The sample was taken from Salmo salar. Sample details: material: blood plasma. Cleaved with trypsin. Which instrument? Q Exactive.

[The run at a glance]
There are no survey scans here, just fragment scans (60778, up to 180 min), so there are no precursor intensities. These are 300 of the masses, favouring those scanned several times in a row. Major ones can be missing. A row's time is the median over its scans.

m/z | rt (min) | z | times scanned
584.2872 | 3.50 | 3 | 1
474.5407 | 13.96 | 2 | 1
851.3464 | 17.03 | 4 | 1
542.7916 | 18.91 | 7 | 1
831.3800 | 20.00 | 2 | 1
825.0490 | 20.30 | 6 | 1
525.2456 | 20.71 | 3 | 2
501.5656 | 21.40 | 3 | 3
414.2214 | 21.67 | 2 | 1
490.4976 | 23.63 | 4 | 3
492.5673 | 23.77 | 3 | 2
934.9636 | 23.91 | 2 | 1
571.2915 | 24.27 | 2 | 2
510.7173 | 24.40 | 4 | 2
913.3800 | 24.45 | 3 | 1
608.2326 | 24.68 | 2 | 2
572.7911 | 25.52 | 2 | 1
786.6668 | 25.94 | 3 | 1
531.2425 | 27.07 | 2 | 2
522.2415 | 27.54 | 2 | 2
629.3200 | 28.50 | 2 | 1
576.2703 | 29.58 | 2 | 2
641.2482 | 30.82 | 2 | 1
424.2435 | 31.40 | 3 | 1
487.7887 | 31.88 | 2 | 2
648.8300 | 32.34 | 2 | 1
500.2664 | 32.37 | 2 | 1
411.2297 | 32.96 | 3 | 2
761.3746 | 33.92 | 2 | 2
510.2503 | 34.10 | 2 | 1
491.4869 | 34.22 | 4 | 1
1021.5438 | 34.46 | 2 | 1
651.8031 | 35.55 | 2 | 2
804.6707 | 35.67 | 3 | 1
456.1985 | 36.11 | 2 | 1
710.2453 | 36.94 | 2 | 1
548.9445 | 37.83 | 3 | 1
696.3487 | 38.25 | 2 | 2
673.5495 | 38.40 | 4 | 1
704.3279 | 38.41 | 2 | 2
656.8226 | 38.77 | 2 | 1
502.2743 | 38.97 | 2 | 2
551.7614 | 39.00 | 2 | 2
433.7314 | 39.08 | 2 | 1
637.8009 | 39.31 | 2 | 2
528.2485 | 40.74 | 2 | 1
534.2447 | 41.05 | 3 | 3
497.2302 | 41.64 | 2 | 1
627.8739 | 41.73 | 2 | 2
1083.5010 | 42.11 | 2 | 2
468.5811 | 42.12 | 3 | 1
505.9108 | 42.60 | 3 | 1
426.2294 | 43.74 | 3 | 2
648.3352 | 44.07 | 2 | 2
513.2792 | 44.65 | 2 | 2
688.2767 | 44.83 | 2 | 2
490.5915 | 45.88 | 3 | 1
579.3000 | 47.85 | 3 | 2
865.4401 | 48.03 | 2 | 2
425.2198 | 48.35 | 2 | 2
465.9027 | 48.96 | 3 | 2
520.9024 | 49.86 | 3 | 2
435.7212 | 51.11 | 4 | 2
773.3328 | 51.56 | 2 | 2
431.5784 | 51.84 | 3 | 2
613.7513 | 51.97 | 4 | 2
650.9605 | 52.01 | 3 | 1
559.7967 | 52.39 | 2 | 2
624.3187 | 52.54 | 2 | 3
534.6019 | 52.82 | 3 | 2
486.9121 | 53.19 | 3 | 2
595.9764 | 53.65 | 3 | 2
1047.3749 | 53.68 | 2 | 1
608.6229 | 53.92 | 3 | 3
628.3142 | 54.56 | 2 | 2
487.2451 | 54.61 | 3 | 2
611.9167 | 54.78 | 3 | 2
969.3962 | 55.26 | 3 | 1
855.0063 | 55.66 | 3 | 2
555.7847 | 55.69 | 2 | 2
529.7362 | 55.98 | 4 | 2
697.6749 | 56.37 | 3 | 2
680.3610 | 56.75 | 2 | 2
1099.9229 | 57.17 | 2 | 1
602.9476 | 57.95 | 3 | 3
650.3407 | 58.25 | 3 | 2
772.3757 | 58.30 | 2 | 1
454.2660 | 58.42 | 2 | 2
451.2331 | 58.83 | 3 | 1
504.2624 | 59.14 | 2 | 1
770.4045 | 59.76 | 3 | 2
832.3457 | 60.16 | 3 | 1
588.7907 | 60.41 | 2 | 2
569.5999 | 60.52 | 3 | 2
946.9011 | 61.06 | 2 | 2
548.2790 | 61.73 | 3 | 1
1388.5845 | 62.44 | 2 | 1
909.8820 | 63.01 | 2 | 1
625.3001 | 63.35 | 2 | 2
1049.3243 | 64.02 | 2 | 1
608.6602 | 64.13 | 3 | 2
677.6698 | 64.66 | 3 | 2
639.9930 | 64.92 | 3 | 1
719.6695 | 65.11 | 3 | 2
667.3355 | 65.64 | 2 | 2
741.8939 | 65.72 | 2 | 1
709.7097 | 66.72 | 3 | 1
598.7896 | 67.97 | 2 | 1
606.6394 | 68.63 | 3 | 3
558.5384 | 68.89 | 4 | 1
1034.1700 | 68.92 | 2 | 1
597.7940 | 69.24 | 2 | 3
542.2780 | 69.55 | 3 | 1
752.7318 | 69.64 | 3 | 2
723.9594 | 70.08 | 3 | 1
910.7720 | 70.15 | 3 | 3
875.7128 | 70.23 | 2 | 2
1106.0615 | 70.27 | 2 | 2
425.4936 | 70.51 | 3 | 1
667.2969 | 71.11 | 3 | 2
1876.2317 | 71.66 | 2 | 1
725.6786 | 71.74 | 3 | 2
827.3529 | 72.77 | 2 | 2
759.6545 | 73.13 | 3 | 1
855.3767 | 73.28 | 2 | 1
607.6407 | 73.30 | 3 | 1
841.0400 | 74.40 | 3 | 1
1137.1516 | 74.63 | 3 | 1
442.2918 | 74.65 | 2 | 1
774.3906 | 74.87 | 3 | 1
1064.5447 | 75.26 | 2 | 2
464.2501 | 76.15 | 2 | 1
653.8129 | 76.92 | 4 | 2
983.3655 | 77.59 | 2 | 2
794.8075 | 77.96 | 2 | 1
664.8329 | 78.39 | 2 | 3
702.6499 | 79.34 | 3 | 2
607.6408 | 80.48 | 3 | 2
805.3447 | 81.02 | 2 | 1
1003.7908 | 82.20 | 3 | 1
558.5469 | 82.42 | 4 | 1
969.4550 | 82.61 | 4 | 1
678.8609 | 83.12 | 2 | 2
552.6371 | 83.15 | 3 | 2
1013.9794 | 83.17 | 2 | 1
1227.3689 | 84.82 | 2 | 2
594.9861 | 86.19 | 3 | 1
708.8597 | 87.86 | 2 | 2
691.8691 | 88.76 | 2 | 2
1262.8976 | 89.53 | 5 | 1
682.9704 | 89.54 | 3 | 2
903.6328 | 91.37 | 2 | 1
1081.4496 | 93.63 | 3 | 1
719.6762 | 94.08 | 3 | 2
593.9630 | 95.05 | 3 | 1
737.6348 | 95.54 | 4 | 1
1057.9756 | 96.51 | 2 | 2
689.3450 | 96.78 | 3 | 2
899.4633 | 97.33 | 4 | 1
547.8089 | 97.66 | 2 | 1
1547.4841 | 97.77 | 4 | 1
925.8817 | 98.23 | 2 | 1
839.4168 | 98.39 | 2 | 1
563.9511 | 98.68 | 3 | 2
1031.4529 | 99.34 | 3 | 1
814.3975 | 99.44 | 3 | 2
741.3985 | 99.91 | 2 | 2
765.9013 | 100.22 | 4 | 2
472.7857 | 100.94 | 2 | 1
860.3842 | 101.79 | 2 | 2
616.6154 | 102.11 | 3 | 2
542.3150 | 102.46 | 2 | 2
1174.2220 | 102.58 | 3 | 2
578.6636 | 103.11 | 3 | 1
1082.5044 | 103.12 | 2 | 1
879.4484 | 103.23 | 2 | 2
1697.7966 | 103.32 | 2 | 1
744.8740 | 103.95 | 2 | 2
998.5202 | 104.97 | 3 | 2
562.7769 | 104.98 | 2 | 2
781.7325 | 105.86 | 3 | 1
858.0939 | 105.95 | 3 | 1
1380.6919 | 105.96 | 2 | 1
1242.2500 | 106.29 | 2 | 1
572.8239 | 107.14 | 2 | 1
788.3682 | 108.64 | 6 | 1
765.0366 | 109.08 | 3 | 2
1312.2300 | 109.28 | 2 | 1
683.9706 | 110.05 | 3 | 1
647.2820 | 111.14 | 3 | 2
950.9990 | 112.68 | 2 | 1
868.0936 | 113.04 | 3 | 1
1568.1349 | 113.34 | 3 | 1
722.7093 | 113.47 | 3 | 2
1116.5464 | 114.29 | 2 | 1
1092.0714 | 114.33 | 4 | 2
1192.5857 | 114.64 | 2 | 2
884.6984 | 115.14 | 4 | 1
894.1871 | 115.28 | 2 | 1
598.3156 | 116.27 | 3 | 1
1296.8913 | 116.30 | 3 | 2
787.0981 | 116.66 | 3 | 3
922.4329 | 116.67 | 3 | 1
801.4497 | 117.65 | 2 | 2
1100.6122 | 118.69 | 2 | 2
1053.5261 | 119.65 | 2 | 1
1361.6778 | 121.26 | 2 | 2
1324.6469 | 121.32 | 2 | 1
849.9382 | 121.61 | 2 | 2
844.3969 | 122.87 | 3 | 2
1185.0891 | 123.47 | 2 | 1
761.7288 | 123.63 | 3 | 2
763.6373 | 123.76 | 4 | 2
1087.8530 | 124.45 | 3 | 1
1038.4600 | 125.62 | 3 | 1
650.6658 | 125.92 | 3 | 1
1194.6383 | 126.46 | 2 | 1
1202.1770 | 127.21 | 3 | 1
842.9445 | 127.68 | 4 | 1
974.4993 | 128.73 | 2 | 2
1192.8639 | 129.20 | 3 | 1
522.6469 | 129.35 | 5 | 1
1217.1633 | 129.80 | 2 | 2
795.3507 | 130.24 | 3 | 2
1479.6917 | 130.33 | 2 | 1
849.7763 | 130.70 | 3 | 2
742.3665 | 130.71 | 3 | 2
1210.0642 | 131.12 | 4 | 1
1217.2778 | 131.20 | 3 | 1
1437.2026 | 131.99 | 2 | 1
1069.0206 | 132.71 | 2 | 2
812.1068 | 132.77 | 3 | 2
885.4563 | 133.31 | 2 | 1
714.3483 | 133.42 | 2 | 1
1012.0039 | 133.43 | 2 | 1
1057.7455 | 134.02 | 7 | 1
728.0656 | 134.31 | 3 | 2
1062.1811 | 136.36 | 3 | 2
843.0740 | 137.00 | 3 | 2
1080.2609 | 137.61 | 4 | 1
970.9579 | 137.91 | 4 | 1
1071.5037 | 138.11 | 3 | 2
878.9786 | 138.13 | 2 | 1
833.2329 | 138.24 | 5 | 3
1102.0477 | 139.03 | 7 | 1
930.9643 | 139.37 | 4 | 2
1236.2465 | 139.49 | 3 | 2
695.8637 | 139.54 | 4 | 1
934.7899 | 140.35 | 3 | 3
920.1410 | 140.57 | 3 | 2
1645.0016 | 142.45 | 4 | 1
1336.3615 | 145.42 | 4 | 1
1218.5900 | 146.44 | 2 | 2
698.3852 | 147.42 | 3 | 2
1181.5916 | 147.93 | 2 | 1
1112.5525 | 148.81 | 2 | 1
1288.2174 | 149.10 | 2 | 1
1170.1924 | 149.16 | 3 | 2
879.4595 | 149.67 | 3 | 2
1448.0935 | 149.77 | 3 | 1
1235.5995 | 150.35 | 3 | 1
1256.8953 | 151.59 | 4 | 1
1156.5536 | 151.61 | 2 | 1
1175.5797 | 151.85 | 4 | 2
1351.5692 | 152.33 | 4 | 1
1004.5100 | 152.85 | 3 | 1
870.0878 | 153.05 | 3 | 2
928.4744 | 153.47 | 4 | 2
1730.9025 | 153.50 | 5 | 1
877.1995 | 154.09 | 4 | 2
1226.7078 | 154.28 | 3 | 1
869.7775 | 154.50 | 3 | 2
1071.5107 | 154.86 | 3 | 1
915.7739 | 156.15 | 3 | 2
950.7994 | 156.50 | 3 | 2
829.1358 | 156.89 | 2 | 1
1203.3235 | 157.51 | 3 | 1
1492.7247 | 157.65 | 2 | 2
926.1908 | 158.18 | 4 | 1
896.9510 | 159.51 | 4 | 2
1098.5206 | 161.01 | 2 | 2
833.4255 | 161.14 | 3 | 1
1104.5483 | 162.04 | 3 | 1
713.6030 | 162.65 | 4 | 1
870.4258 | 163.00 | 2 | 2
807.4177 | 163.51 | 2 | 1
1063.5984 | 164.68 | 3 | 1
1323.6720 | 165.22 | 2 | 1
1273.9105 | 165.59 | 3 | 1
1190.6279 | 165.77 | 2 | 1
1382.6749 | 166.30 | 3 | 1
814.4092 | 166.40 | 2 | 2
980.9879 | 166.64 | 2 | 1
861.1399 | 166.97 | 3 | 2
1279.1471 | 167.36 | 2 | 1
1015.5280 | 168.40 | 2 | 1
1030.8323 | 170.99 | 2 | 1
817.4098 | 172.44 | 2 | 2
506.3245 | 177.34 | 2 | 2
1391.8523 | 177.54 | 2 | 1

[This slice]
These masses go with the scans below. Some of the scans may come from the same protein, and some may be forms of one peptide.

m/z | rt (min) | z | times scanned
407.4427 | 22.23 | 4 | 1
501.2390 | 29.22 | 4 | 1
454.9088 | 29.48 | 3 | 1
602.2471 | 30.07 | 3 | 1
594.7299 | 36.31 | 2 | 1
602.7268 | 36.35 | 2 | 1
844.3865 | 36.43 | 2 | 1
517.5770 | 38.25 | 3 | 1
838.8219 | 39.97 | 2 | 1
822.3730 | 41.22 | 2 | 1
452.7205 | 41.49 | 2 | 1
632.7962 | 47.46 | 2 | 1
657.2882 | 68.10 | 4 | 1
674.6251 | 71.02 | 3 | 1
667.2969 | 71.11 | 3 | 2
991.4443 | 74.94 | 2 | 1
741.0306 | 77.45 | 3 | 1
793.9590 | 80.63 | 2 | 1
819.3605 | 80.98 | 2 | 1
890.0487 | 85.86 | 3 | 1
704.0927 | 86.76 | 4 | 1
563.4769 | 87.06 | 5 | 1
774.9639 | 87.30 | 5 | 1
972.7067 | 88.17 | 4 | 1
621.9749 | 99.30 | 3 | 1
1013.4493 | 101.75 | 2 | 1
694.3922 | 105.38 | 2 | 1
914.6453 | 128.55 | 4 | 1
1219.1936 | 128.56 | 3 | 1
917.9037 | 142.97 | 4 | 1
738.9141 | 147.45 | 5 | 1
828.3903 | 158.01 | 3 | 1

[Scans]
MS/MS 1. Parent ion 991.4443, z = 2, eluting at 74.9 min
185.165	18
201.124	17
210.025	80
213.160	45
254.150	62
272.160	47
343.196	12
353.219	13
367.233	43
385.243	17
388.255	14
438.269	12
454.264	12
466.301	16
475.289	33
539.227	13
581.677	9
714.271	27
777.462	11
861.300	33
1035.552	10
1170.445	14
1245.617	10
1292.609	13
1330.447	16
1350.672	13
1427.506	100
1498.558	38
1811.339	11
Assigned peaks:
539.23  y_4
1170.45  y_10
1330.45  y_11
1427.51  y_12
714.27  y_12²⁺
1498.56  y_13
213.16  b_2
385.24  b_4
367.23  b_4-H2O
466.30  b_5-H2O
185.17  a_2
201.12  int TV
254.15  int VAT-H2O
272.16  int VAT
343.20  int ATVA
Candidates, best first:
1) IVATVAPC(cam)C(cam)SGD(-h2o)MVTC(cam)MK - very weak, 35%
2) IVATVAPC(cam)C(cam)S(-h2o)GDMVTC(cam)MK - very weak, 5%
The doubt is over which residue is modified.

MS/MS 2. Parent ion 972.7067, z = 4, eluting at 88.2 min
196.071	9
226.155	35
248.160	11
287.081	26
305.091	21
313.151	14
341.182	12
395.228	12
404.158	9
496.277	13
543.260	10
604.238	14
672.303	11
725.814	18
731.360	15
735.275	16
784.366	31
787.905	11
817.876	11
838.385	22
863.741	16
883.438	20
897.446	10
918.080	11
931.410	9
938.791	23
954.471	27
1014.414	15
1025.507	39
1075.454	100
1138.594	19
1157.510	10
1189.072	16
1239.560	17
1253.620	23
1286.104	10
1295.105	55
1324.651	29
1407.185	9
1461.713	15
Assigned peaks:
248.16  y_2
395.23  y_3
496.28  y_4
784.37  y_6
883.44  y_7
954.47  y_8
1025.51  y_9
1138.59  y_10
1253.62  y_11
1324.65  y_12
1461.71  y_13
731.36  y_13²⁺
787.91  y_14²⁺
1407.19  y_25²⁺
305.09  b_3
404.16  b_4
604.24  b_6
735.28  b_7
1075.45  b_10
1157.51  b_21²⁺
1286.10  y_23-NH3²⁺
287.08  b_3-H2O
226.16  int KP
341.18  int KPD
Candidates, best first:
1) GSC(cam)VEAMKPDPKPDGLSEHYDIHADIAAVC(cam)QTFTK - very strong, 99%

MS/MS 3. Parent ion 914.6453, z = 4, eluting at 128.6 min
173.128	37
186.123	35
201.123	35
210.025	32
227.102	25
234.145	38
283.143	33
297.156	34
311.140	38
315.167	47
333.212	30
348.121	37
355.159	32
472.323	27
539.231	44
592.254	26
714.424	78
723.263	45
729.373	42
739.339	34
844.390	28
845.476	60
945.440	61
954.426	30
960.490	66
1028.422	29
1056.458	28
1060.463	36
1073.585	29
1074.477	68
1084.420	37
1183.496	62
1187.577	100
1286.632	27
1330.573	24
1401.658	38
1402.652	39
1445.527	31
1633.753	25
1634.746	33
Assigned peaks:
539.23  y_4
1028.42  y_9
1445.53  y_12
723.26  y_12²⁺
311.14  y_5-NH3²⁺
Candidates, best first:
1) MPQASFQ(deam)EM(ox)GGMVDKIVATVAPC(cam)C(cam)SGDMVTC(cam)MK picked at isotope +2 - very weak, 20%
2) MPQASFQEM(ox)GGMVDKIVATVAPC(cam)C(cam)SGDMVTC(cam)MK picked at isotope +3 - very weak, 15%
3) MPQ(deam)ASFQEM(ox)GGMVDKIVATVAPC(cam)C(cam)SGDMVTC(cam)MK picked at isotope +2 - very weak, 10%
4) MPQASFQEMGGM(ox)VDKIVATVAPC(cam)C(cam)SGDMVTC(cam)MK picked at isotope +3 - very weak, 10%

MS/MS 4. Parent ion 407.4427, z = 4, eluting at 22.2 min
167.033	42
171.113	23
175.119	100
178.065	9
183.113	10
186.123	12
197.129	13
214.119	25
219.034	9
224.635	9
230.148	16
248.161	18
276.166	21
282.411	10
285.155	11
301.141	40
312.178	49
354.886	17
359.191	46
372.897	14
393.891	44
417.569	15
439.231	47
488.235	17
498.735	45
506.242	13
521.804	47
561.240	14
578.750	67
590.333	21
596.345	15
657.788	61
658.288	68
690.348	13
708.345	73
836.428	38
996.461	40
Assigned peaks:
175.12  y_1
312.18  y_2
708.35  y_6
836.43  y_7
996.46  y_8
498.74  y_8²⁺
578.75  y_9²⁺
657.79  y_11²⁺
658.29  b_13²⁺
171.11  int GL
Candidates, best first:
1) AAGLSAC(cam)C(cam)KED(-h2o)AVHR - moderate, 70%
2) AAGLSAC(cam)C(cam)KE(-h2o)DAVHR - very weak, 20%
The doubt is over which residue is modified.

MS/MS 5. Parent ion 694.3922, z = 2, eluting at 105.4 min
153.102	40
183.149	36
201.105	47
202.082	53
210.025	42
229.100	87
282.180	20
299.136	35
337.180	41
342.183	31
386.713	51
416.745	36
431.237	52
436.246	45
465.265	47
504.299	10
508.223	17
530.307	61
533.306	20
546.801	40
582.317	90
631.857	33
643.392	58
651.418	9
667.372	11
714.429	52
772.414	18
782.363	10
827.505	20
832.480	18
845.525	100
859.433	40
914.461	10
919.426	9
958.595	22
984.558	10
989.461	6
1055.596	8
Assigned peaks:
651.42  y_6
845.53  y_8
202.08  b_2
299.14  b_3
Candidates, best first:
1) SNPMLPPHVVLAI - moderate, 75%

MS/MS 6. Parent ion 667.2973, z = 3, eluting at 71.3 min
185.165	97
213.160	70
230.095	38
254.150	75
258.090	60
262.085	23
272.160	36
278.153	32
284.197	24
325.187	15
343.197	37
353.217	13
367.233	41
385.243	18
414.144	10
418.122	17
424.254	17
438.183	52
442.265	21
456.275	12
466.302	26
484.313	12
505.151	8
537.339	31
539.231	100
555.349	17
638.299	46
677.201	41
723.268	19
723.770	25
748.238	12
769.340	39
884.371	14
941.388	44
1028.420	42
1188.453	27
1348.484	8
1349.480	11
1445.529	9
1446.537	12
Assigned peaks:
278.15  y_2
438.18  y_3
539.23  y_4
638.30  y_5
769.34  y_6
884.37  y_7
941.39  y_8
1028.42  y_9
1188.45  y_10
1348.48  y_11
1445.53  y_12
723.27  y_12²⁺
213.16  b_2
284.20  b_3
385.24  b_4
484.31  b_5
555.35  b_6
367.23  b_4-H2O
466.30  b_5-H2O
537.34  b_6-H2O
185.17  a_2
230.10  int PC(cam)-CO
254.15  int VAT-H2O
258.09  int PC(cam)
262.09  int TC(cam)
272.16  int VAT
343.20  int ATVA
418.12  int PC(cam)C(cam)
505.15  int PC(cam)C(cam)S
677.20  int PC(cam)C(cam)SGD
723.77  y_12²⁺ isotope
1349.48  y_11 isotope
1446.54  y_12 isotope
Candidates, best first:
1) IVATVAPC(cam)C(cam)SGDMVTC(cam)MK - very strong, 99%

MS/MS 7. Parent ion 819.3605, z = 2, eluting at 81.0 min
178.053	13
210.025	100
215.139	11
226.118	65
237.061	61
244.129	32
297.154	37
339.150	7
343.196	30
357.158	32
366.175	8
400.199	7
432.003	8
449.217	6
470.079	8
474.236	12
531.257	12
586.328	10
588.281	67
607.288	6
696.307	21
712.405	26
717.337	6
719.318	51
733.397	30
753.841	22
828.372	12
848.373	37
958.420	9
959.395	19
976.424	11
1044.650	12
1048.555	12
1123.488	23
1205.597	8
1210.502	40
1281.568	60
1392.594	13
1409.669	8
Assigned peaks:
244.13  y_2
343.20  y_3
474.24  y_4
531.26  y_5
588.28  y_6
719.32  y_7
848.37  y_8
976.42  y_9
1123.49  y_10
1281.57  y_12
753.84  y_14²⁺
357.16  b_3
226.12  y_2-H2O
958.42  y_9-H2O
959.40  y_9-NH3
1392.59  y_13-NH3
696.31  y_13-H2O²⁺
339.15  b_3-H2O
297.15  int PQA
Candidates, best first:
1) MPQASFQEMGGMVD(-h2o)K - strong, 90%

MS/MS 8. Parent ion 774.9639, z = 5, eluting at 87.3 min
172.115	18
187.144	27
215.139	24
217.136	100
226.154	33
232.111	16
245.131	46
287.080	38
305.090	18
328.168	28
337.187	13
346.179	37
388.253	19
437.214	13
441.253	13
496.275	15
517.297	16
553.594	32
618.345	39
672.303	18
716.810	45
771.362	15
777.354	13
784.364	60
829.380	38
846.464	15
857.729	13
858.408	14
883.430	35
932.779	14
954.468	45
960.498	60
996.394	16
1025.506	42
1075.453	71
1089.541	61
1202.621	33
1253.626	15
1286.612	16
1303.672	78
Assigned peaks: none
Candidates, best first: unassigned

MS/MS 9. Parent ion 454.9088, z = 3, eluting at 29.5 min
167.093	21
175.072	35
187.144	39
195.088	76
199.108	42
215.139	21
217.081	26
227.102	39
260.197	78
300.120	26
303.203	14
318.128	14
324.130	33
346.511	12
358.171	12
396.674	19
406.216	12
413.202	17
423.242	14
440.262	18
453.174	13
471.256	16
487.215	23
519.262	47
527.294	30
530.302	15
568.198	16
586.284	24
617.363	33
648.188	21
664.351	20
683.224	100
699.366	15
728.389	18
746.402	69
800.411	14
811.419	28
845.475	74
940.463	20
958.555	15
Assigned peaks:
260.20  y_2
617.36  y_5
746.40  y_6
845.48  y_7
423.24  y_7²⁺
958.56  y_8
530.30  y_9²⁺
175.07  b_2
471.26  y_4-H2O
728.39  y_6-H2O
300.12  int SET-H2O
318.13  int SET
358.17  int KND
487.22  int EKND
Candidates, best first:
1) SSETLVEKNDLK - very strong, 99%

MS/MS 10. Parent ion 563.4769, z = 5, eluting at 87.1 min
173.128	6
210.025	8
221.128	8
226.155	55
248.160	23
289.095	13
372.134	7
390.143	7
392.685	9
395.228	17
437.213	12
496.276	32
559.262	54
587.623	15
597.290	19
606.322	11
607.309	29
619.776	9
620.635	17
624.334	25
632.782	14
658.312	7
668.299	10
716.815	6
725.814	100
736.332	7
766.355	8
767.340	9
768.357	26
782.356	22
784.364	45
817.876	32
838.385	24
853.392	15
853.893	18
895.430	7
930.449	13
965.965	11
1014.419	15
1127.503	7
Relative to scan 2, the neutral mass is about 1074.45 Da lighter. Shared peaks include scan 2's y_2, y_3, y_4 and y_6.
Assigned peaks:
248.16  y_2
395.23  y_3
496.28  y_4
624.33  y_5
784.36  y_6
392.69  y_6²⁺
226.16  b_2
838.39  b_15²⁺
559.26  b_15³⁺
930.45  b_17²⁺
620.64  b_17³⁺
965.97  b_18²⁺
606.32  y_5-H2O
607.31  y_5-NH3
766.36  y_6-H2O
767.34  y_6-NH3
289.10  int C(cam)Q
372.13  int C(cam)QT-H2O
390.14  int C(cam)QT
437.21  int DIHA
Candidates, best first:
1) PKPDGLSEHYDIHADIAAVC(cam)QTFTK - strong, 90%

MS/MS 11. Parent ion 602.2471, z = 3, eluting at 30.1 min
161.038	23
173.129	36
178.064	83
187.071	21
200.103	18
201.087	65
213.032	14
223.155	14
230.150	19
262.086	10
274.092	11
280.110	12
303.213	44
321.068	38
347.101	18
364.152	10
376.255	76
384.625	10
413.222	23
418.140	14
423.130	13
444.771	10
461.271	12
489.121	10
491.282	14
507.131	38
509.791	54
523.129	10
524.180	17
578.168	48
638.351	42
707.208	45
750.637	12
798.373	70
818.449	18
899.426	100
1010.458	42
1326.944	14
Assigned peaks:
376.26  y_3
491.28  y_4
638.35  y_5
798.37  y_6
899.43  y_7
321.07  b_2
507.13  b_4
578.17  b_5
707.21  b_6
1010.46  y_8-NH3
489.12  b_4-H2O
187.07  int GE
200.10  int AQ
201.09  int EA
230.15  int TK
262.09  int TC(cam)
347.10  int C(cam)GE
364.15  int FDT
418.14  int C(cam)GEA
423.13  int C(cam)FD
524.18  int TC(cam)FD
Candidates, best first:
1) C(cam)C(cam)GEAEAQTC(cam)FDTKK - very strong, 99%

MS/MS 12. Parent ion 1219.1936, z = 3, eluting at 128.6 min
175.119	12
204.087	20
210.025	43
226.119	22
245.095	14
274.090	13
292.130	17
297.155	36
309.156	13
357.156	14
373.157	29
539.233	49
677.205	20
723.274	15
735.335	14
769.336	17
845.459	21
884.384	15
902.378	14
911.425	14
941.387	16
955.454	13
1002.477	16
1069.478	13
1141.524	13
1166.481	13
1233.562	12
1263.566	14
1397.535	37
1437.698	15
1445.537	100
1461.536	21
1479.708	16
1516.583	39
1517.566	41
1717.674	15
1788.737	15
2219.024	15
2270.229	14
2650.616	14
Assigned peaks:
539.23  y_4
769.34  y_6
884.38  y_7
941.39  y_8
1445.54  y_12
723.27  y_12²⁺
1516.58  y_13
245.10  b_2
373.16  b_3
1233.56  b_23²⁺
309.16  b_3-CH4SO
297.16  int PQA
677.21  int PC(cam)C(cam)SGD
Candidates, best first:
1) M(ox)PQASFQ(deam)EMGGMVDKIVATVAPC(cam)C(cam)SGDMVTC(cam)MK picked at isotope +2 - weak, 45%
2) M(ox)PQASFQEMGGMVDKIVATVAPC(cam)C(cam)SGDMVTC(cam)MK picked at isotope +3 - very weak, 25%
3) MPQASFQEM(ox)GGMVDKIVATVAPC(cam)C(cam)SGDMVTC(cam)MK picked at isotope +3 - very weak, 5%
4) MPQASFQEMGGM(ox)VDKIVATVAPC(cam)C(cam)SGDMVTC(cam)MK picked at isotope +3 - very weak, 5%

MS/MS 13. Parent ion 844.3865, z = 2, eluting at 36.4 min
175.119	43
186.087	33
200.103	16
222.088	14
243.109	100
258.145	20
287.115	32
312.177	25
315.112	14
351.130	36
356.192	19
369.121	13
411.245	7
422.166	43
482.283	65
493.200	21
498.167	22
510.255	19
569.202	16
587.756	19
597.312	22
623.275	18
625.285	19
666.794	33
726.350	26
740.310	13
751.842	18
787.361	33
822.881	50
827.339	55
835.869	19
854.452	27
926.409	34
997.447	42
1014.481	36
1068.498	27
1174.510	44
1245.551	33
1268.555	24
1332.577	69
Assigned peaks:
175.12  y_1
312.18  y_2
411.25  y_3
482.28  y_4
597.31  y_5
726.35  y_6
854.45  y_7
1014.48  y_8
1174.51  y_9
587.76  y_9²⁺
1245.55  y_10
623.28  y_10²⁺
1332.58  y_11
666.79  y_11²⁺
751.84  y_13²⁺
787.36  y_14²⁺
186.09  b_2
243.11  b_3
356.19  b_4
997.45  y_8-NH3
835.87  prec-NH3²⁺
258.15  int KE
Candidates, best first:
1) (carb)-AAGLSAC(cam)C(cam)KEDAVHR - strong, 90%

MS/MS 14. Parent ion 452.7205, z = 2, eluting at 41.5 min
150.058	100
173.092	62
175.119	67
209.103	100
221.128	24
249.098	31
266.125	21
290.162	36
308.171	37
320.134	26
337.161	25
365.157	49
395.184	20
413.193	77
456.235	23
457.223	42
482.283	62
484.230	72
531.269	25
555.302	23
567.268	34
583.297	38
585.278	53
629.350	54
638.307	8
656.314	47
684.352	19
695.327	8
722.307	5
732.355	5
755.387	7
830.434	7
Assigned peaks:
150.06  y_1
457.22  y_4
732.36  y_6
173.09  b_2
585.28  b_5
656.31  b_6
755.39  b_7
567.27  b_5-H2O
638.31  b_6-H2O
308.17  int HAV
337.16  int QHA
413.19  int FQH
484.23  int FQHA
Candidates, best first:
1) ATFQHAVM - very strong, 98%

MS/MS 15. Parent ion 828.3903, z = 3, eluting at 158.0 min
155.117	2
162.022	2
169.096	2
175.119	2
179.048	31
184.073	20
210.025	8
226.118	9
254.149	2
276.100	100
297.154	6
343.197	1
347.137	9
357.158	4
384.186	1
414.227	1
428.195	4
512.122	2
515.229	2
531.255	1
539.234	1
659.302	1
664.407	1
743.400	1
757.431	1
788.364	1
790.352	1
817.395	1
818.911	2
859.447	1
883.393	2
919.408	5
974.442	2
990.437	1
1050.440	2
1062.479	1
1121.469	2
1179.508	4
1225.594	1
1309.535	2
Assigned peaks:
179.05  y_1
276.10  y_2
347.14  y_3
357.16  b_3
428.20  b_4
515.23  b_5
790.35  b_7
1050.44  b_9
169.10  int AP
226.12  int PQ
297.15  int PQA
343.20  int VDK
384.19  int PQAS
531.26  int PQASF
Candidates, best first:
1) MPQASFQEMGGM(ox)VDKIVATVAPC(cam) - strong, 85%
2) MPQASFQEM(ox)GGMVDKIVATVAPC(cam) - very weak, 5%
The doubt is over which residue is modified.

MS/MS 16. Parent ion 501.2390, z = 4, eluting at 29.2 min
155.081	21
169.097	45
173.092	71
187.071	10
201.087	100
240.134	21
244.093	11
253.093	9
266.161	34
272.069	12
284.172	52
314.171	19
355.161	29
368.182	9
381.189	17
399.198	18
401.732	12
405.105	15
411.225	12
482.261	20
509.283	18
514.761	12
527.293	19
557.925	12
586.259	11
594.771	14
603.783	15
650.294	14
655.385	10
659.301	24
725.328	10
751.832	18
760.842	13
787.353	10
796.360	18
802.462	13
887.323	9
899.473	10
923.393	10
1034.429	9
Assigned peaks:
284.17  y_2
399.20  y_3
527.29  y_4
655.39  y_5
802.46  y_6
401.73  y_6²⁺
603.78  y_9²⁺
725.33  y_11²⁺
760.84  y_12²⁺
796.36  y_13²⁺
201.09  b_2
314.17  b_3
411.23  b_4
482.26  b_5
266.16  y_2-H2O
381.19  y_3-H2O
509.28  y_4-H2O
899.47  y_7-H2O
514.76  y_8-H2O²⁺
594.77  y_9-H2O²⁺
659.30  y_10-NH3²⁺
751.83  y_12-H2O²⁺
787.35  y_13-H2O²⁺
173.09  a_2
169.10  int PA
187.07  int AD
240.13  int PAA
244.09  int DQ
253.09  int DH
355.16  int PAAD
405.11  int C(cam)ED
Candidates, best first:
1) AELPAADQC(cam)EDFKKDHK - very strong, 99%

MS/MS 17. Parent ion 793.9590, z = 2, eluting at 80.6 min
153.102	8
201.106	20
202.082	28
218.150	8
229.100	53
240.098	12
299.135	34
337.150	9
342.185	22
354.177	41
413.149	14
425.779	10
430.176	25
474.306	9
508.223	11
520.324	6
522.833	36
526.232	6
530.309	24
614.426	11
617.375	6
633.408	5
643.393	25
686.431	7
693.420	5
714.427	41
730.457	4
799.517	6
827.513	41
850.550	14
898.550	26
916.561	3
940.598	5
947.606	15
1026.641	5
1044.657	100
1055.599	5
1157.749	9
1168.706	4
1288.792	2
Assigned peaks:
218.15  y_2
614.43  y_6
850.55  y_8
425.78  y_8²⁺
947.61  y_9
474.31  y_9²⁺
1044.66  y_10
522.83  y_10²⁺
1157.75  y_11
1288.79  y_12
693.42  y_13²⁺
202.08  b_2
299.14  b_3
430.18  b_4
413.15  b_4-NH3
526.23  b_5-NH3
201.11  int PM-CO
229.10  int PM
342.19  int PML
530.31  int PPHVV
617.38  int PHVVLA
643.39  int PPHVVL
Candidates, best first:
1) SNPMLPPHVVLAIAK - very strong, 99%

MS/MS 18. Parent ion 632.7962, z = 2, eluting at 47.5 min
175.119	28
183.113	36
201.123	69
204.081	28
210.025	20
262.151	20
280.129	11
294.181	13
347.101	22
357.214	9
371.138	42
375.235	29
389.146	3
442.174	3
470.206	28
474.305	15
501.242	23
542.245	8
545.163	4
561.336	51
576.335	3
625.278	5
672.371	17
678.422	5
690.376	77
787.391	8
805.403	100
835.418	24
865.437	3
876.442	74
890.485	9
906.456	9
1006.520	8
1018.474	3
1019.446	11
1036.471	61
Assigned peaks:
175.12  y_1
262.15  y_2
375.24  y_3
474.31  y_4
561.34  y_5
690.38  y_6
805.40  y_7
876.44  y_8
1036.47  y_9
389.15  b_3
672.37  y_6-H2O
787.39  y_7-H2O
1019.45  y_9-NH3
371.14  b_3-H2O
442.17  b_4-H2O
201.12  a_2
347.10  int C(cam)AD
Candidates, best first:
1) EVC(cam)ADESVLSR - very strong, 99%

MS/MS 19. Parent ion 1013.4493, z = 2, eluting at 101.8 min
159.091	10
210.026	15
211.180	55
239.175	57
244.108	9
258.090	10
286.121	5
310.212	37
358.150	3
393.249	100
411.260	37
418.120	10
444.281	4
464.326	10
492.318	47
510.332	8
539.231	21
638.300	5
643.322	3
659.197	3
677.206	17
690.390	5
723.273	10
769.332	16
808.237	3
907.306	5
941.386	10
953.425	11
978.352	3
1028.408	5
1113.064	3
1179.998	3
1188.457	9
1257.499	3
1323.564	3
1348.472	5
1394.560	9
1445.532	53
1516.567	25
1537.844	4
Relative to scan 6, the neutral mass is about 26.01 Da heavier. Recurring here: scan 6's y_5, y_6, y_8, y_9, y_10, y_11, y_12 and y_12²⁺. Moved by the same mass: scan 6's b_2 to 239.18, b_3 to 310.21, b_4 to 411.26, b_5 to 510.33.
Assigned peaks:
539.23  y_4
638.30  y_5
769.33  y_6
941.39  y_8
1028.41  y_9
1188.46  y_10
1348.47  y_11
1445.53  y_12
723.27  y_12²⁺
1516.57  y_13
239.18  b_2
310.21  b_3
411.26  b_4
510.33  b_5
393.25  b_4-H2O
492.32  b_5-H2O
211.18  a_2
258.09  int PC(cam)
418.12  int PC(cam)C(cam)
Candidates, best first:
1) (+26)-IVATVAPC(cam)C(cam)SGDMVTC(cam)MK - strong, 90%

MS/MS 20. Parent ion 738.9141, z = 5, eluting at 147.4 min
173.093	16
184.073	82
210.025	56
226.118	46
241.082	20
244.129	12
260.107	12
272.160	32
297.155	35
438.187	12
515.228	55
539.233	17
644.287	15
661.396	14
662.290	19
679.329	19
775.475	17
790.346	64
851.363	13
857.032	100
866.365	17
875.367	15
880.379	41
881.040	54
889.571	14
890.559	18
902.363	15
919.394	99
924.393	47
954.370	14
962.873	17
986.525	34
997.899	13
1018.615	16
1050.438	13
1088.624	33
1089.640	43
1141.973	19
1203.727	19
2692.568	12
Assigned peaks:
438.19  y_3
539.23  y_4
962.87  y_17²⁺
881.04  y_24³⁺
515.23  b_5
662.29  b_6
790.35  b_7
919.39  b_8
1050.44  b_9
954.37  y_17-NH3²⁺
644.29  b_6-H2O
902.36  b_8-NH3
272.16  int VAT
297.16  int PQA
Candidates, best first:
1) MPQASFQEMGGM(ox)VDKIVATVAPC(cam)C(cam)SGDMVTC(cam)MK with a potassium ion in place of a proton (+37.956 Da); the site is not settled - very weak, 20%
2) MPQASFQEMGGMVDKIVATVAPC(cam)C(cam)SGDM(ox)VTC(cam)MK and a potassium ion in place of a proton (+37.956 Da), position not fixed by the fragments - very weak, 15%
The doubt is over which residue is modified.

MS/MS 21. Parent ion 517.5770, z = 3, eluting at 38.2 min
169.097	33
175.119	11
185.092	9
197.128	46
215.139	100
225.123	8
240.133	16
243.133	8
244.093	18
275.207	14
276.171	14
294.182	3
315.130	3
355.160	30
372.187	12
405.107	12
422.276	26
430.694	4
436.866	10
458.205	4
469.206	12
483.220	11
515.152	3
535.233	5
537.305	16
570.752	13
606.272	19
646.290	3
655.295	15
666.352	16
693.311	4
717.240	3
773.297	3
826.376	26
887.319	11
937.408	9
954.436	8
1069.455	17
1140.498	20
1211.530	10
Assigned peaks:
275.21  y_2
422.28  y_3
537.31  y_4
666.35  y_5
826.38  y_6
954.44  y_7
1069.46  y_8
535.23  y_8²⁺
1140.50  y_9
570.75  y_9²⁺
1211.53  y_10
606.27  y_10²⁺
436.87  y_11³⁺
243.13  b_2
937.41  y_7-NH3
469.21  y_7-NH3²⁺
646.29  y_11-NH3²⁺
225.12  b_2-H2O
215.14  a_2
169.10  int PA
240.13  int PAA
244.09  int DQ
276.17  int FK
315.13  int ADQ
355.16  int PAAD
405.11  int C(cam)ED
483.22  int PAADQ
Candidates, best first:
1) ELPAADQC(cam)EDFKK - very strong, 99%

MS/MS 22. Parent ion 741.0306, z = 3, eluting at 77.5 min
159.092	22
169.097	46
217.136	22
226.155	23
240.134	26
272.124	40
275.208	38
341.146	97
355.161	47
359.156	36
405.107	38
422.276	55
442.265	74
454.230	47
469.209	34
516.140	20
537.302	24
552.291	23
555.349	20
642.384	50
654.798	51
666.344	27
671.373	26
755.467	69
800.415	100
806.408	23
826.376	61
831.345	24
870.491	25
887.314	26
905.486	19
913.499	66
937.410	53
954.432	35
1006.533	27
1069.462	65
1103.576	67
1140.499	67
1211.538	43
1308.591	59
Relative to scan 21, this peptide measures about 670.36 Da heavier. Recurring here: that scan's y_3, y_4, y_5, y_6, y_7, y_8, y_9 and y_10. Moved by the same mass: that scan's b_2 to 913.50 (b_8 here).
Assigned peaks:
275.21  y_2
422.28  y_3
537.30  y_4
666.34  y_5
826.38  y_6
954.43  y_7
1069.46  y_8
1140.50  y_9
1211.54  y_10
1308.59  y_11
654.80  y_11²⁺
272.12  b_2
359.16  b_3
671.37  b_6
800.42  b_7
913.50  b_8
937.41  y_7-NH3
469.21  y_7-NH3²⁺
341.15  b_3-H2O
454.23  b_4-H2O
169.10  int PA
240.13  int PAA
355.16  int PAAD
405.11  int C(cam)ED
442.27  int LKAE
Candidates, best first:
1) (carb)-DLSLKAELPAADQC(cam)EDFKK - strong, 90%

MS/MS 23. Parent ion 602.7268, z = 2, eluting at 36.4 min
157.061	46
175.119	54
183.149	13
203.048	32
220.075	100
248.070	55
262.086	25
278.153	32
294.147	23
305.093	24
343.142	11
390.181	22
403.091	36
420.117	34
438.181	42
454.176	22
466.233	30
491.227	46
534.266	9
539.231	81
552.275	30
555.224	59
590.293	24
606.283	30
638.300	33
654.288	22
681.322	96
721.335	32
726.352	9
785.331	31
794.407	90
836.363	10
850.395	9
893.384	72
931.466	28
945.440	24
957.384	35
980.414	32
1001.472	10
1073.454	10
Against scan 6, the neutral mass is about 795.43 Da lighter. Shared peaks include that scan's y_2, y_3, y_4 and y_5.
Assigned peaks:
278.15  y_2
438.18  y_3
539.23  y_4
638.30  y_5
785.33  y_6
957.38  y_8
248.07  b_2
305.09  b_3
420.12  b_4
721.34  y_6-CH4SO
836.36  y_7-CH4SO
893.38  y_8-CH4SO
980.41  y_9-CH4SO
220.08  a_2
Candidates, best first:
1) C(cam)SGDM(ox)VTC(cam)MK - weak, 60%
2) C(cam)SGDMVTC(cam)M(ox)K - weak, 40%
The doubt is over which residue is modified.

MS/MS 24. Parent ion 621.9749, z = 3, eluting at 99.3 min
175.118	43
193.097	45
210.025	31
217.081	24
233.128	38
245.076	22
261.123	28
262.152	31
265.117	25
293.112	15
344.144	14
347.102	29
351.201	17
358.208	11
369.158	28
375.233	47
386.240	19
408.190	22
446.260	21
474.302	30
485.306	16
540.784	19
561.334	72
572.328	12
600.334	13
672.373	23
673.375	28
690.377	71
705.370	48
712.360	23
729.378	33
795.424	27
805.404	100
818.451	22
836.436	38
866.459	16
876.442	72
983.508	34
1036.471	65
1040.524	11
Relative to scan 18, the neutral mass is about 599.33 Da heavier. The peaks in common include that scan's y_2, y_3, y_4, y_5, y_6, y_7, y_8 and y_9.
Assigned peaks:
175.12  y_1
262.15  y_2
375.23  y_3
474.30  y_4
561.33  y_5
690.38  y_6
805.40  y_7
876.44  y_8
1036.47  y_9
386.24  b_3
485.31  b_4
600.33  b_5
729.38  b_6
358.21  y_3-NH3
672.37  y_6-H2O
217.08  int ES
245.08  int DE
344.14  int VDE
347.10  int C(cam)AD
Candidates, best first:
1) (carb)-KTLVDEVC(cam)ADESVLSR - strong, 85%

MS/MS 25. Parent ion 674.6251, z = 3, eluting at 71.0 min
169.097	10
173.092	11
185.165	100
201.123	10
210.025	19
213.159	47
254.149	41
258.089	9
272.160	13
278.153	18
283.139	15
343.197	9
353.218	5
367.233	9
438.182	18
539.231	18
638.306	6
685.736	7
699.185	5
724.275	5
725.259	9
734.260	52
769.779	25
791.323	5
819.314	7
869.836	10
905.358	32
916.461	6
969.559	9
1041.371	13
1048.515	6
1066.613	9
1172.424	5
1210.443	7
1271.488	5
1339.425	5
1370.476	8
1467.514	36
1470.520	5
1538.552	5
Compared with scan 6, the neutral mass is about 21.98 Da heavier. Shared peaks include that scan's b_2, y_2, y_3, y_4 and y_5. Shifted by that mass, divided by the ion's charge: scan 6's y_10 to 1210.44, y_12 to 1467.51, y_12²⁺ to 734.26.
Assigned peaks:
278.15  y_2
438.18  y_3
539.23  y_4
638.31  y_5
1210.44  y_10
685.74  y_11²⁺
1467.51  y_12
734.26  y_12²⁺
1538.55  y_13
769.78  y_13²⁺
819.31  y_14²⁺
869.84  y_15²⁺
905.36  y_16²⁺
213.16  b_2
725.26  y_12-H2O²⁺
367.23  b_4-H2O
185.17  a_2
169.10  int AP
173.09  int AT
201.12  int TV
254.15  int VAT-H2O
258.09  int PC(cam)
272.16  int VAT
343.20  int ATVA
699.19  int PC(cam)C(cam)SGD(na)
Candidates, best first:
1) IVATVAPC(cam)C(cam)SGDMVTC(cam)MK with a sodium ion in place of a proton (+21.982 Da) (unlocalised) - strong, 90%

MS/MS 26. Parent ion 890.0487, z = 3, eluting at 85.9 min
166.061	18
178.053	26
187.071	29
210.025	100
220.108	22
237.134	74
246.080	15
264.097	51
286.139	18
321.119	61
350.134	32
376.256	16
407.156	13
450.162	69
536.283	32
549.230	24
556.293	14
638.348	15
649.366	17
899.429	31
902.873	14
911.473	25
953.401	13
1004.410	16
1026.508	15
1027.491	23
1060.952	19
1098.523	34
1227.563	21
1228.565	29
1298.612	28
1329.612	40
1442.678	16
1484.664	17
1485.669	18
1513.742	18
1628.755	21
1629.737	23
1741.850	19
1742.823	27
Relative to scan 11, this peptide measures about 863.40 Da heavier. The peaks in common include scan 11's y_3, y_5 and y_7.
Assigned peaks:
376.26  y_3
638.35  y_5
899.43  y_7
1027.49  y_8
1098.52  y_9
1227.56  y_10
1298.61  y_11
1484.66  y_13
902.87  y_15²⁺
953.40  y_16²⁺
264.10  b_2
321.12  b_3
450.16  b_4
549.23  b_5
286.14  int GEV
350.13  int YGE
1228.57  y_10 isotope
1485.67  y_13 isotope
Candidates, best first:
1) (carb)-GYGEVLTTC(cam)C(cam)GEAEAQTC(cam)FDTKK - strong, 90%

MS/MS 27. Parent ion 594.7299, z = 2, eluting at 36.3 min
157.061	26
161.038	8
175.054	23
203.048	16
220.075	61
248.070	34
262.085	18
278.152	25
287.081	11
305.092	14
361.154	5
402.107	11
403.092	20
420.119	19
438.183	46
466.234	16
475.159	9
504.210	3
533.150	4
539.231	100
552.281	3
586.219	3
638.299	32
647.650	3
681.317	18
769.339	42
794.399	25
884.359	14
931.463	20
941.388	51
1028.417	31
Relative to scan 6, this peptide measures about 811.42 Da lighter. Recurring here: that scan's y_2, y_3, y_4, y_5, y_6, y_7, y_8 and y_9.
Assigned peaks:
278.15  y_2
438.18  y_3
539.23  y_4
638.30  y_5
769.34  y_6
884.36  y_7
941.39  y_8
1028.42  y_9
248.07  b_2
305.09  b_3
420.12  b_4
287.08  b_3-H2O
402.11  b_4-H2O
533.15  b_5-H2O
220.08  a_2
586.22  prec-NH3²⁺
262.09  int TC(cam)
361.15  int VTC(cam)
Candidates, best first:
1) C(cam)SGDMVTC(cam)MK - very strong, 99%

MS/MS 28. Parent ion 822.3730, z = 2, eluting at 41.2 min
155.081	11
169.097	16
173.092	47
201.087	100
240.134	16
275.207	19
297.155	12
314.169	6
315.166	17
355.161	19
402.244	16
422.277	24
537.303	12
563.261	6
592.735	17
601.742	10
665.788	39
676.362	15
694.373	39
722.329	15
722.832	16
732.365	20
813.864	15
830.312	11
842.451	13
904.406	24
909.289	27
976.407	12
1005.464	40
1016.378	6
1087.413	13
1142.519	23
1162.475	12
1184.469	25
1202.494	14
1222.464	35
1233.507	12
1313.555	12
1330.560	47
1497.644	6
Compared with scan 21, this peptide measures about 93.02 Da heavier. Shared peaks include that scan's y_2, y_3 and y_4. Shifted by that mass: that scan's y_8 to 1162.48 (y_9 here), y_9 to 1233.51 (y_10 here).
Assigned peaks:
275.21  y_2
422.28  y_3
537.30  y_4
976.41  y_7
1162.48  y_9
1233.51  y_10
1330.56  y_11
665.79  y_11²⁺
722.33  y_12²⁺
201.09  b_2
314.17  b_3
1222.46  b_11
1497.64  b_13
1313.56  y_11-NH3
173.09  a_2
813.86  prec-NH3²⁺
169.10  int PA
240.13  int PAA
355.16  int PAAD
722.83  y_12²⁺ isotope
Candidates, best first:
1) AELPAADQC(cam)EDFKK with a sodium ion in place of a proton (+21.982 Da) (unlocalised) - strong, 90%

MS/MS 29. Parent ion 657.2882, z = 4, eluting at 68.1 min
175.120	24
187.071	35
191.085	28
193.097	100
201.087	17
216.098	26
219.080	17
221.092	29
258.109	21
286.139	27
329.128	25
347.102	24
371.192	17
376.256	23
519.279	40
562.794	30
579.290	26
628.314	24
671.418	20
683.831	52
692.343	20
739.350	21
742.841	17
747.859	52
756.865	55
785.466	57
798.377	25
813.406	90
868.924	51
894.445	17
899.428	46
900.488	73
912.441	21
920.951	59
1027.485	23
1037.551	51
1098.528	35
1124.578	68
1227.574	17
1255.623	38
Assigned peaks:
376.26  y_3
798.38  y_6
899.43  y_7
1027.49  y_8
1098.53  y_9
1227.57  y_10
742.84  y_13²⁺
221.09  b_2
193.10  a_2
258.11  int GEA
286.14  int GEV
347.10  int C(cam)GE
Candidates, best first:
1) GYGEVLTTC(cam)C(cam)GEAEAQTC(cam)FDTKK picked at isotope +1 - strong, 90%

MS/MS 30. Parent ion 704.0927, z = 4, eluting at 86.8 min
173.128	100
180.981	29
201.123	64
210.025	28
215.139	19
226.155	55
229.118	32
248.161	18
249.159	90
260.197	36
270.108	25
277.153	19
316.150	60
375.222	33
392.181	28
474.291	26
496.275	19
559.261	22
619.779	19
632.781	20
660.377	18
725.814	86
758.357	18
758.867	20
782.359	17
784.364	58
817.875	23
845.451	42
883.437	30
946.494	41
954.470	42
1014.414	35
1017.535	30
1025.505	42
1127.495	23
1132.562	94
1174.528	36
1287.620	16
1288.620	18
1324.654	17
The same neutral mass as scan 10, in a different charge state and at about the same time. The peaks in common include scan 10's b_2, b_15³⁺, y_2, y_4 and y_6.
Assigned peaks:
248.16  y_2
496.28  y_4
784.36  y_6
883.44  y_7
954.47  y_8
1025.51  y_9
1324.65  y_12
226.16  b_2
559.26  b_15³⁺
270.11  int PDG
392.18  int YDI
Candidates, best first:
1) PKPDGLSEHYDIHADIAAVC(cam)QTFTK - strong, 90%

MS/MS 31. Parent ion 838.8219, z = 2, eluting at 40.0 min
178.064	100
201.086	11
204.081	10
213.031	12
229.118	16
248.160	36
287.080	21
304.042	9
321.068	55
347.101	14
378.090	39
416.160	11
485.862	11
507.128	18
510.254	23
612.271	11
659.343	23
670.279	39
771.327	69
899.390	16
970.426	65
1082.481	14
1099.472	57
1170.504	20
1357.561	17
Relative to scan 11, the neutral mass is about 128.09 Da lighter. Shared peaks include that scan's b_2 and b_4. Shifted by that mass: scan 11's y_3 to 248.16 (y_2 here), y_5 to 510.25 (y_4 here), y_6 to 670.28 (y_5 here), y_7 to 771.33 (y_6 here).
Assigned peaks:
248.16  y_2
510.25  y_4
670.28  y_5
771.33  y_6
899.39  y_7
970.43  y_8
1099.47  y_9
1170.50  y_10
321.07  b_2
378.09  b_3
507.13  b_4
201.09  int EA
347.10  int C(cam)GE
Candidates, best first:
1) C(cam)C(cam)GEAEAQTC(cam)FDTK - very strong, 99%

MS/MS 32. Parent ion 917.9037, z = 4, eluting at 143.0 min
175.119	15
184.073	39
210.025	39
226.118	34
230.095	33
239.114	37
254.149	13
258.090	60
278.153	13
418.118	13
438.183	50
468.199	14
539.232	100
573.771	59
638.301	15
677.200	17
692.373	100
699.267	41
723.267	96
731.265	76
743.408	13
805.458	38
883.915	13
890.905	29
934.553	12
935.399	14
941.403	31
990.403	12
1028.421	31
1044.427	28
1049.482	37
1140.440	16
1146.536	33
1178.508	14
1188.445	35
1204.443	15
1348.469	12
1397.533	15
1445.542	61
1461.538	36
Compared with scan 6, this peptide measures about 1668.72 Da heavier. Shared peaks include scan 6's y_4, y_5, y_8, y_9, y_10, y_11, y_12 and y_12²⁺.
Assigned peaks:
278.15  y_2
438.18  y_3
539.23  y_4
638.30  y_5
941.40  y_8
1028.42  y_9
1188.45  y_10
1348.47  y_11
1445.54  y_12
723.27  y_12²⁺
935.40  b_8
677.20  int PC(cam)C(cam)SGD
Candidates, best first:
1) M(ox)PQASFQEMGGM(ox)VDKIVATVAPC(cam)C(cam)SGDMVTC(cam)MK - weak, 55%
2) M(ox)PQASFQEM(ox)GGMVDKIVATVAPC(cam)C(cam)SGDMVTC(cam)MK - very weak, 30%
The doubt is over which residue is modified.

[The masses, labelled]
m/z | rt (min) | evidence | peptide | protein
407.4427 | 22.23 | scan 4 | AAGLSAC(cam)C(cam)KED(-h2o)AVHR (site uncertain) | alb1 (or a close relative)
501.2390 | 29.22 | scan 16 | AELPAADQC(cam)EDFKKDHK | alb1 (or a close relative)
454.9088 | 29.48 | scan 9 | SSETLVEKNDLK | alb1 (or a close relative)
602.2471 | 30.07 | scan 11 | C(cam)C(cam)GEAEAQTC(cam)FDTKK | alb1 (or a close relative)
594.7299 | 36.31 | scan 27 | C(cam)SGDMVTC(cam)MK | alb1 (or a close relative)
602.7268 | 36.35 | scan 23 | C(cam)SGDM(ox)VTC(cam)MK (site uncertain) | alb1 (or a close relative)
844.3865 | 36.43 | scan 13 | (carb)-AAGLSAC(cam)C(cam)KEDAVHR | alb1 (or a close relative)
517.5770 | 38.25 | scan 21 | ELPAADQC(cam)EDFKK | alb1 (or a close relative)
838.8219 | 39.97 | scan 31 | C(cam)C(cam)GEAEAQTC(cam)FDTK | alb1 (or a close relative)
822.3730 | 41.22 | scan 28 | AELPAADQC(cam)EDFKK and a sodium ion in place of a proton (+21.982 Da), position not fixed by the fragments | alb1 (or a close relative)
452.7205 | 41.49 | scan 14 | ATFQHAVM | alb1
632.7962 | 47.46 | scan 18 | EVC(cam)ADESVLSR | alb1 (or a close relative)
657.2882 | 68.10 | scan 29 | GYGEVLTTC(cam)C(cam)GEAEAQTC(cam)FDTKK picked at isotope +1 | alb1 (or a close relative)
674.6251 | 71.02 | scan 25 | IVATVAPC(cam)C(cam)SGDMVTC(cam)MK plus a sodium ion in place of a proton (+21.982 Da), site not determined | alb1 (or a close relative)
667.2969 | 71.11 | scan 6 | IVATVAPC(cam)C(cam)SGDMVTC(cam)MK | alb1 (or a close relative)
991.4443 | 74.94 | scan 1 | IVATVAPC(cam)C(cam)SGD(-h2o)MVTC(cam)MK (only a guess) | alb1 (or a close relative), if the peptide is right
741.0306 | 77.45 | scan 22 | (carb)-DLSLKAELPAADQC(cam)EDFKK | alb1 (or a close relative)
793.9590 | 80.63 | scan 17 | SNPMLPPHVVLAIAK | alb1 (or a close relative)
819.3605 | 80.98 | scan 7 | MPQASFQEMGGMVD(-h2o)K | alb1
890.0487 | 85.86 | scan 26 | (carb)-GYGEVLTTC(cam)C(cam)GEAEAQTC(cam)FDTKK | alb1 (or a close relative)
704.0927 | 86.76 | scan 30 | PKPDGLSEHYDIHADIAAVC(cam)QTFTK | alb1
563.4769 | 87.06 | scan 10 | PKPDGLSEHYDIHADIAAVC(cam)QTFTK | alb1
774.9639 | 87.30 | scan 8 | not assigned | -
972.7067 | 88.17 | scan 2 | GSC(cam)VEAMKPDPKPDGLSEHYDIHADIAAVC(cam)QTFTK | alb1
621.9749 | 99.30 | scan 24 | (carb)-KTLVDEVC(cam)ADESVLSR | alb1 (or a close relative)
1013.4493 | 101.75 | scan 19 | (+26)-IVATVAPC(cam)C(cam)SGDMVTC(cam)MK | alb1 (or a close relative)
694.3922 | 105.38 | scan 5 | SNPMLPPHVVLAI (uncertain) | alb1 (or a close relative), if the peptide is right
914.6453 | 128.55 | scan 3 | MPQASFQ(deam)EM(ox)GGMVDKIVATVAPC(cam)C(cam)SGDMVTC(cam)MK picked at isotope +2 (only a guess) | alb1, if the peptide is right
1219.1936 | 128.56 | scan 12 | M(ox)PQASFQ(deam)EMGGMVDKIVATVAPC(cam)C(cam)SGDMVTC(cam)MK picked at isotope +2 (modification uncertain) | alb1
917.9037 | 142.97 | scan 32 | M(ox)PQASFQEMGGM(ox)VDKIVATVAPC(cam)C(cam)SGDMVTC(cam)MK (site uncertain) | alb1
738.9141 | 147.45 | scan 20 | MPQASFQEMGGM(ox)VDKIVATVAPC(cam)C(cam)SGDMVTC(cam)MK, carrying a potassium ion in place of a proton (+37.956 Da) at an undetermined site (only a guess) | alb1, if the peptide is right
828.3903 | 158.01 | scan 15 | MPQASFQEMGGM(ox)VDKIVATVAPC(cam) (site uncertain) | alb1

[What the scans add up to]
- Scans 2, 4, 6, 7, 9, 10, 11, 12, 13, 14, 15, 16, 17, 18, 19, 21, 22, 23, 24, 25, 26, 27, 28, 29, 30, 31 and 32: 20 peptides of Albumin 1 (alb1, P21848). These scans cover residues 94-105, 129-150, 163-208, 241-273 and 276-341 of its 608 residues. 14 of the peptides could also come from a close relative. Scans 1, 3, 5 and 20 may belong here too.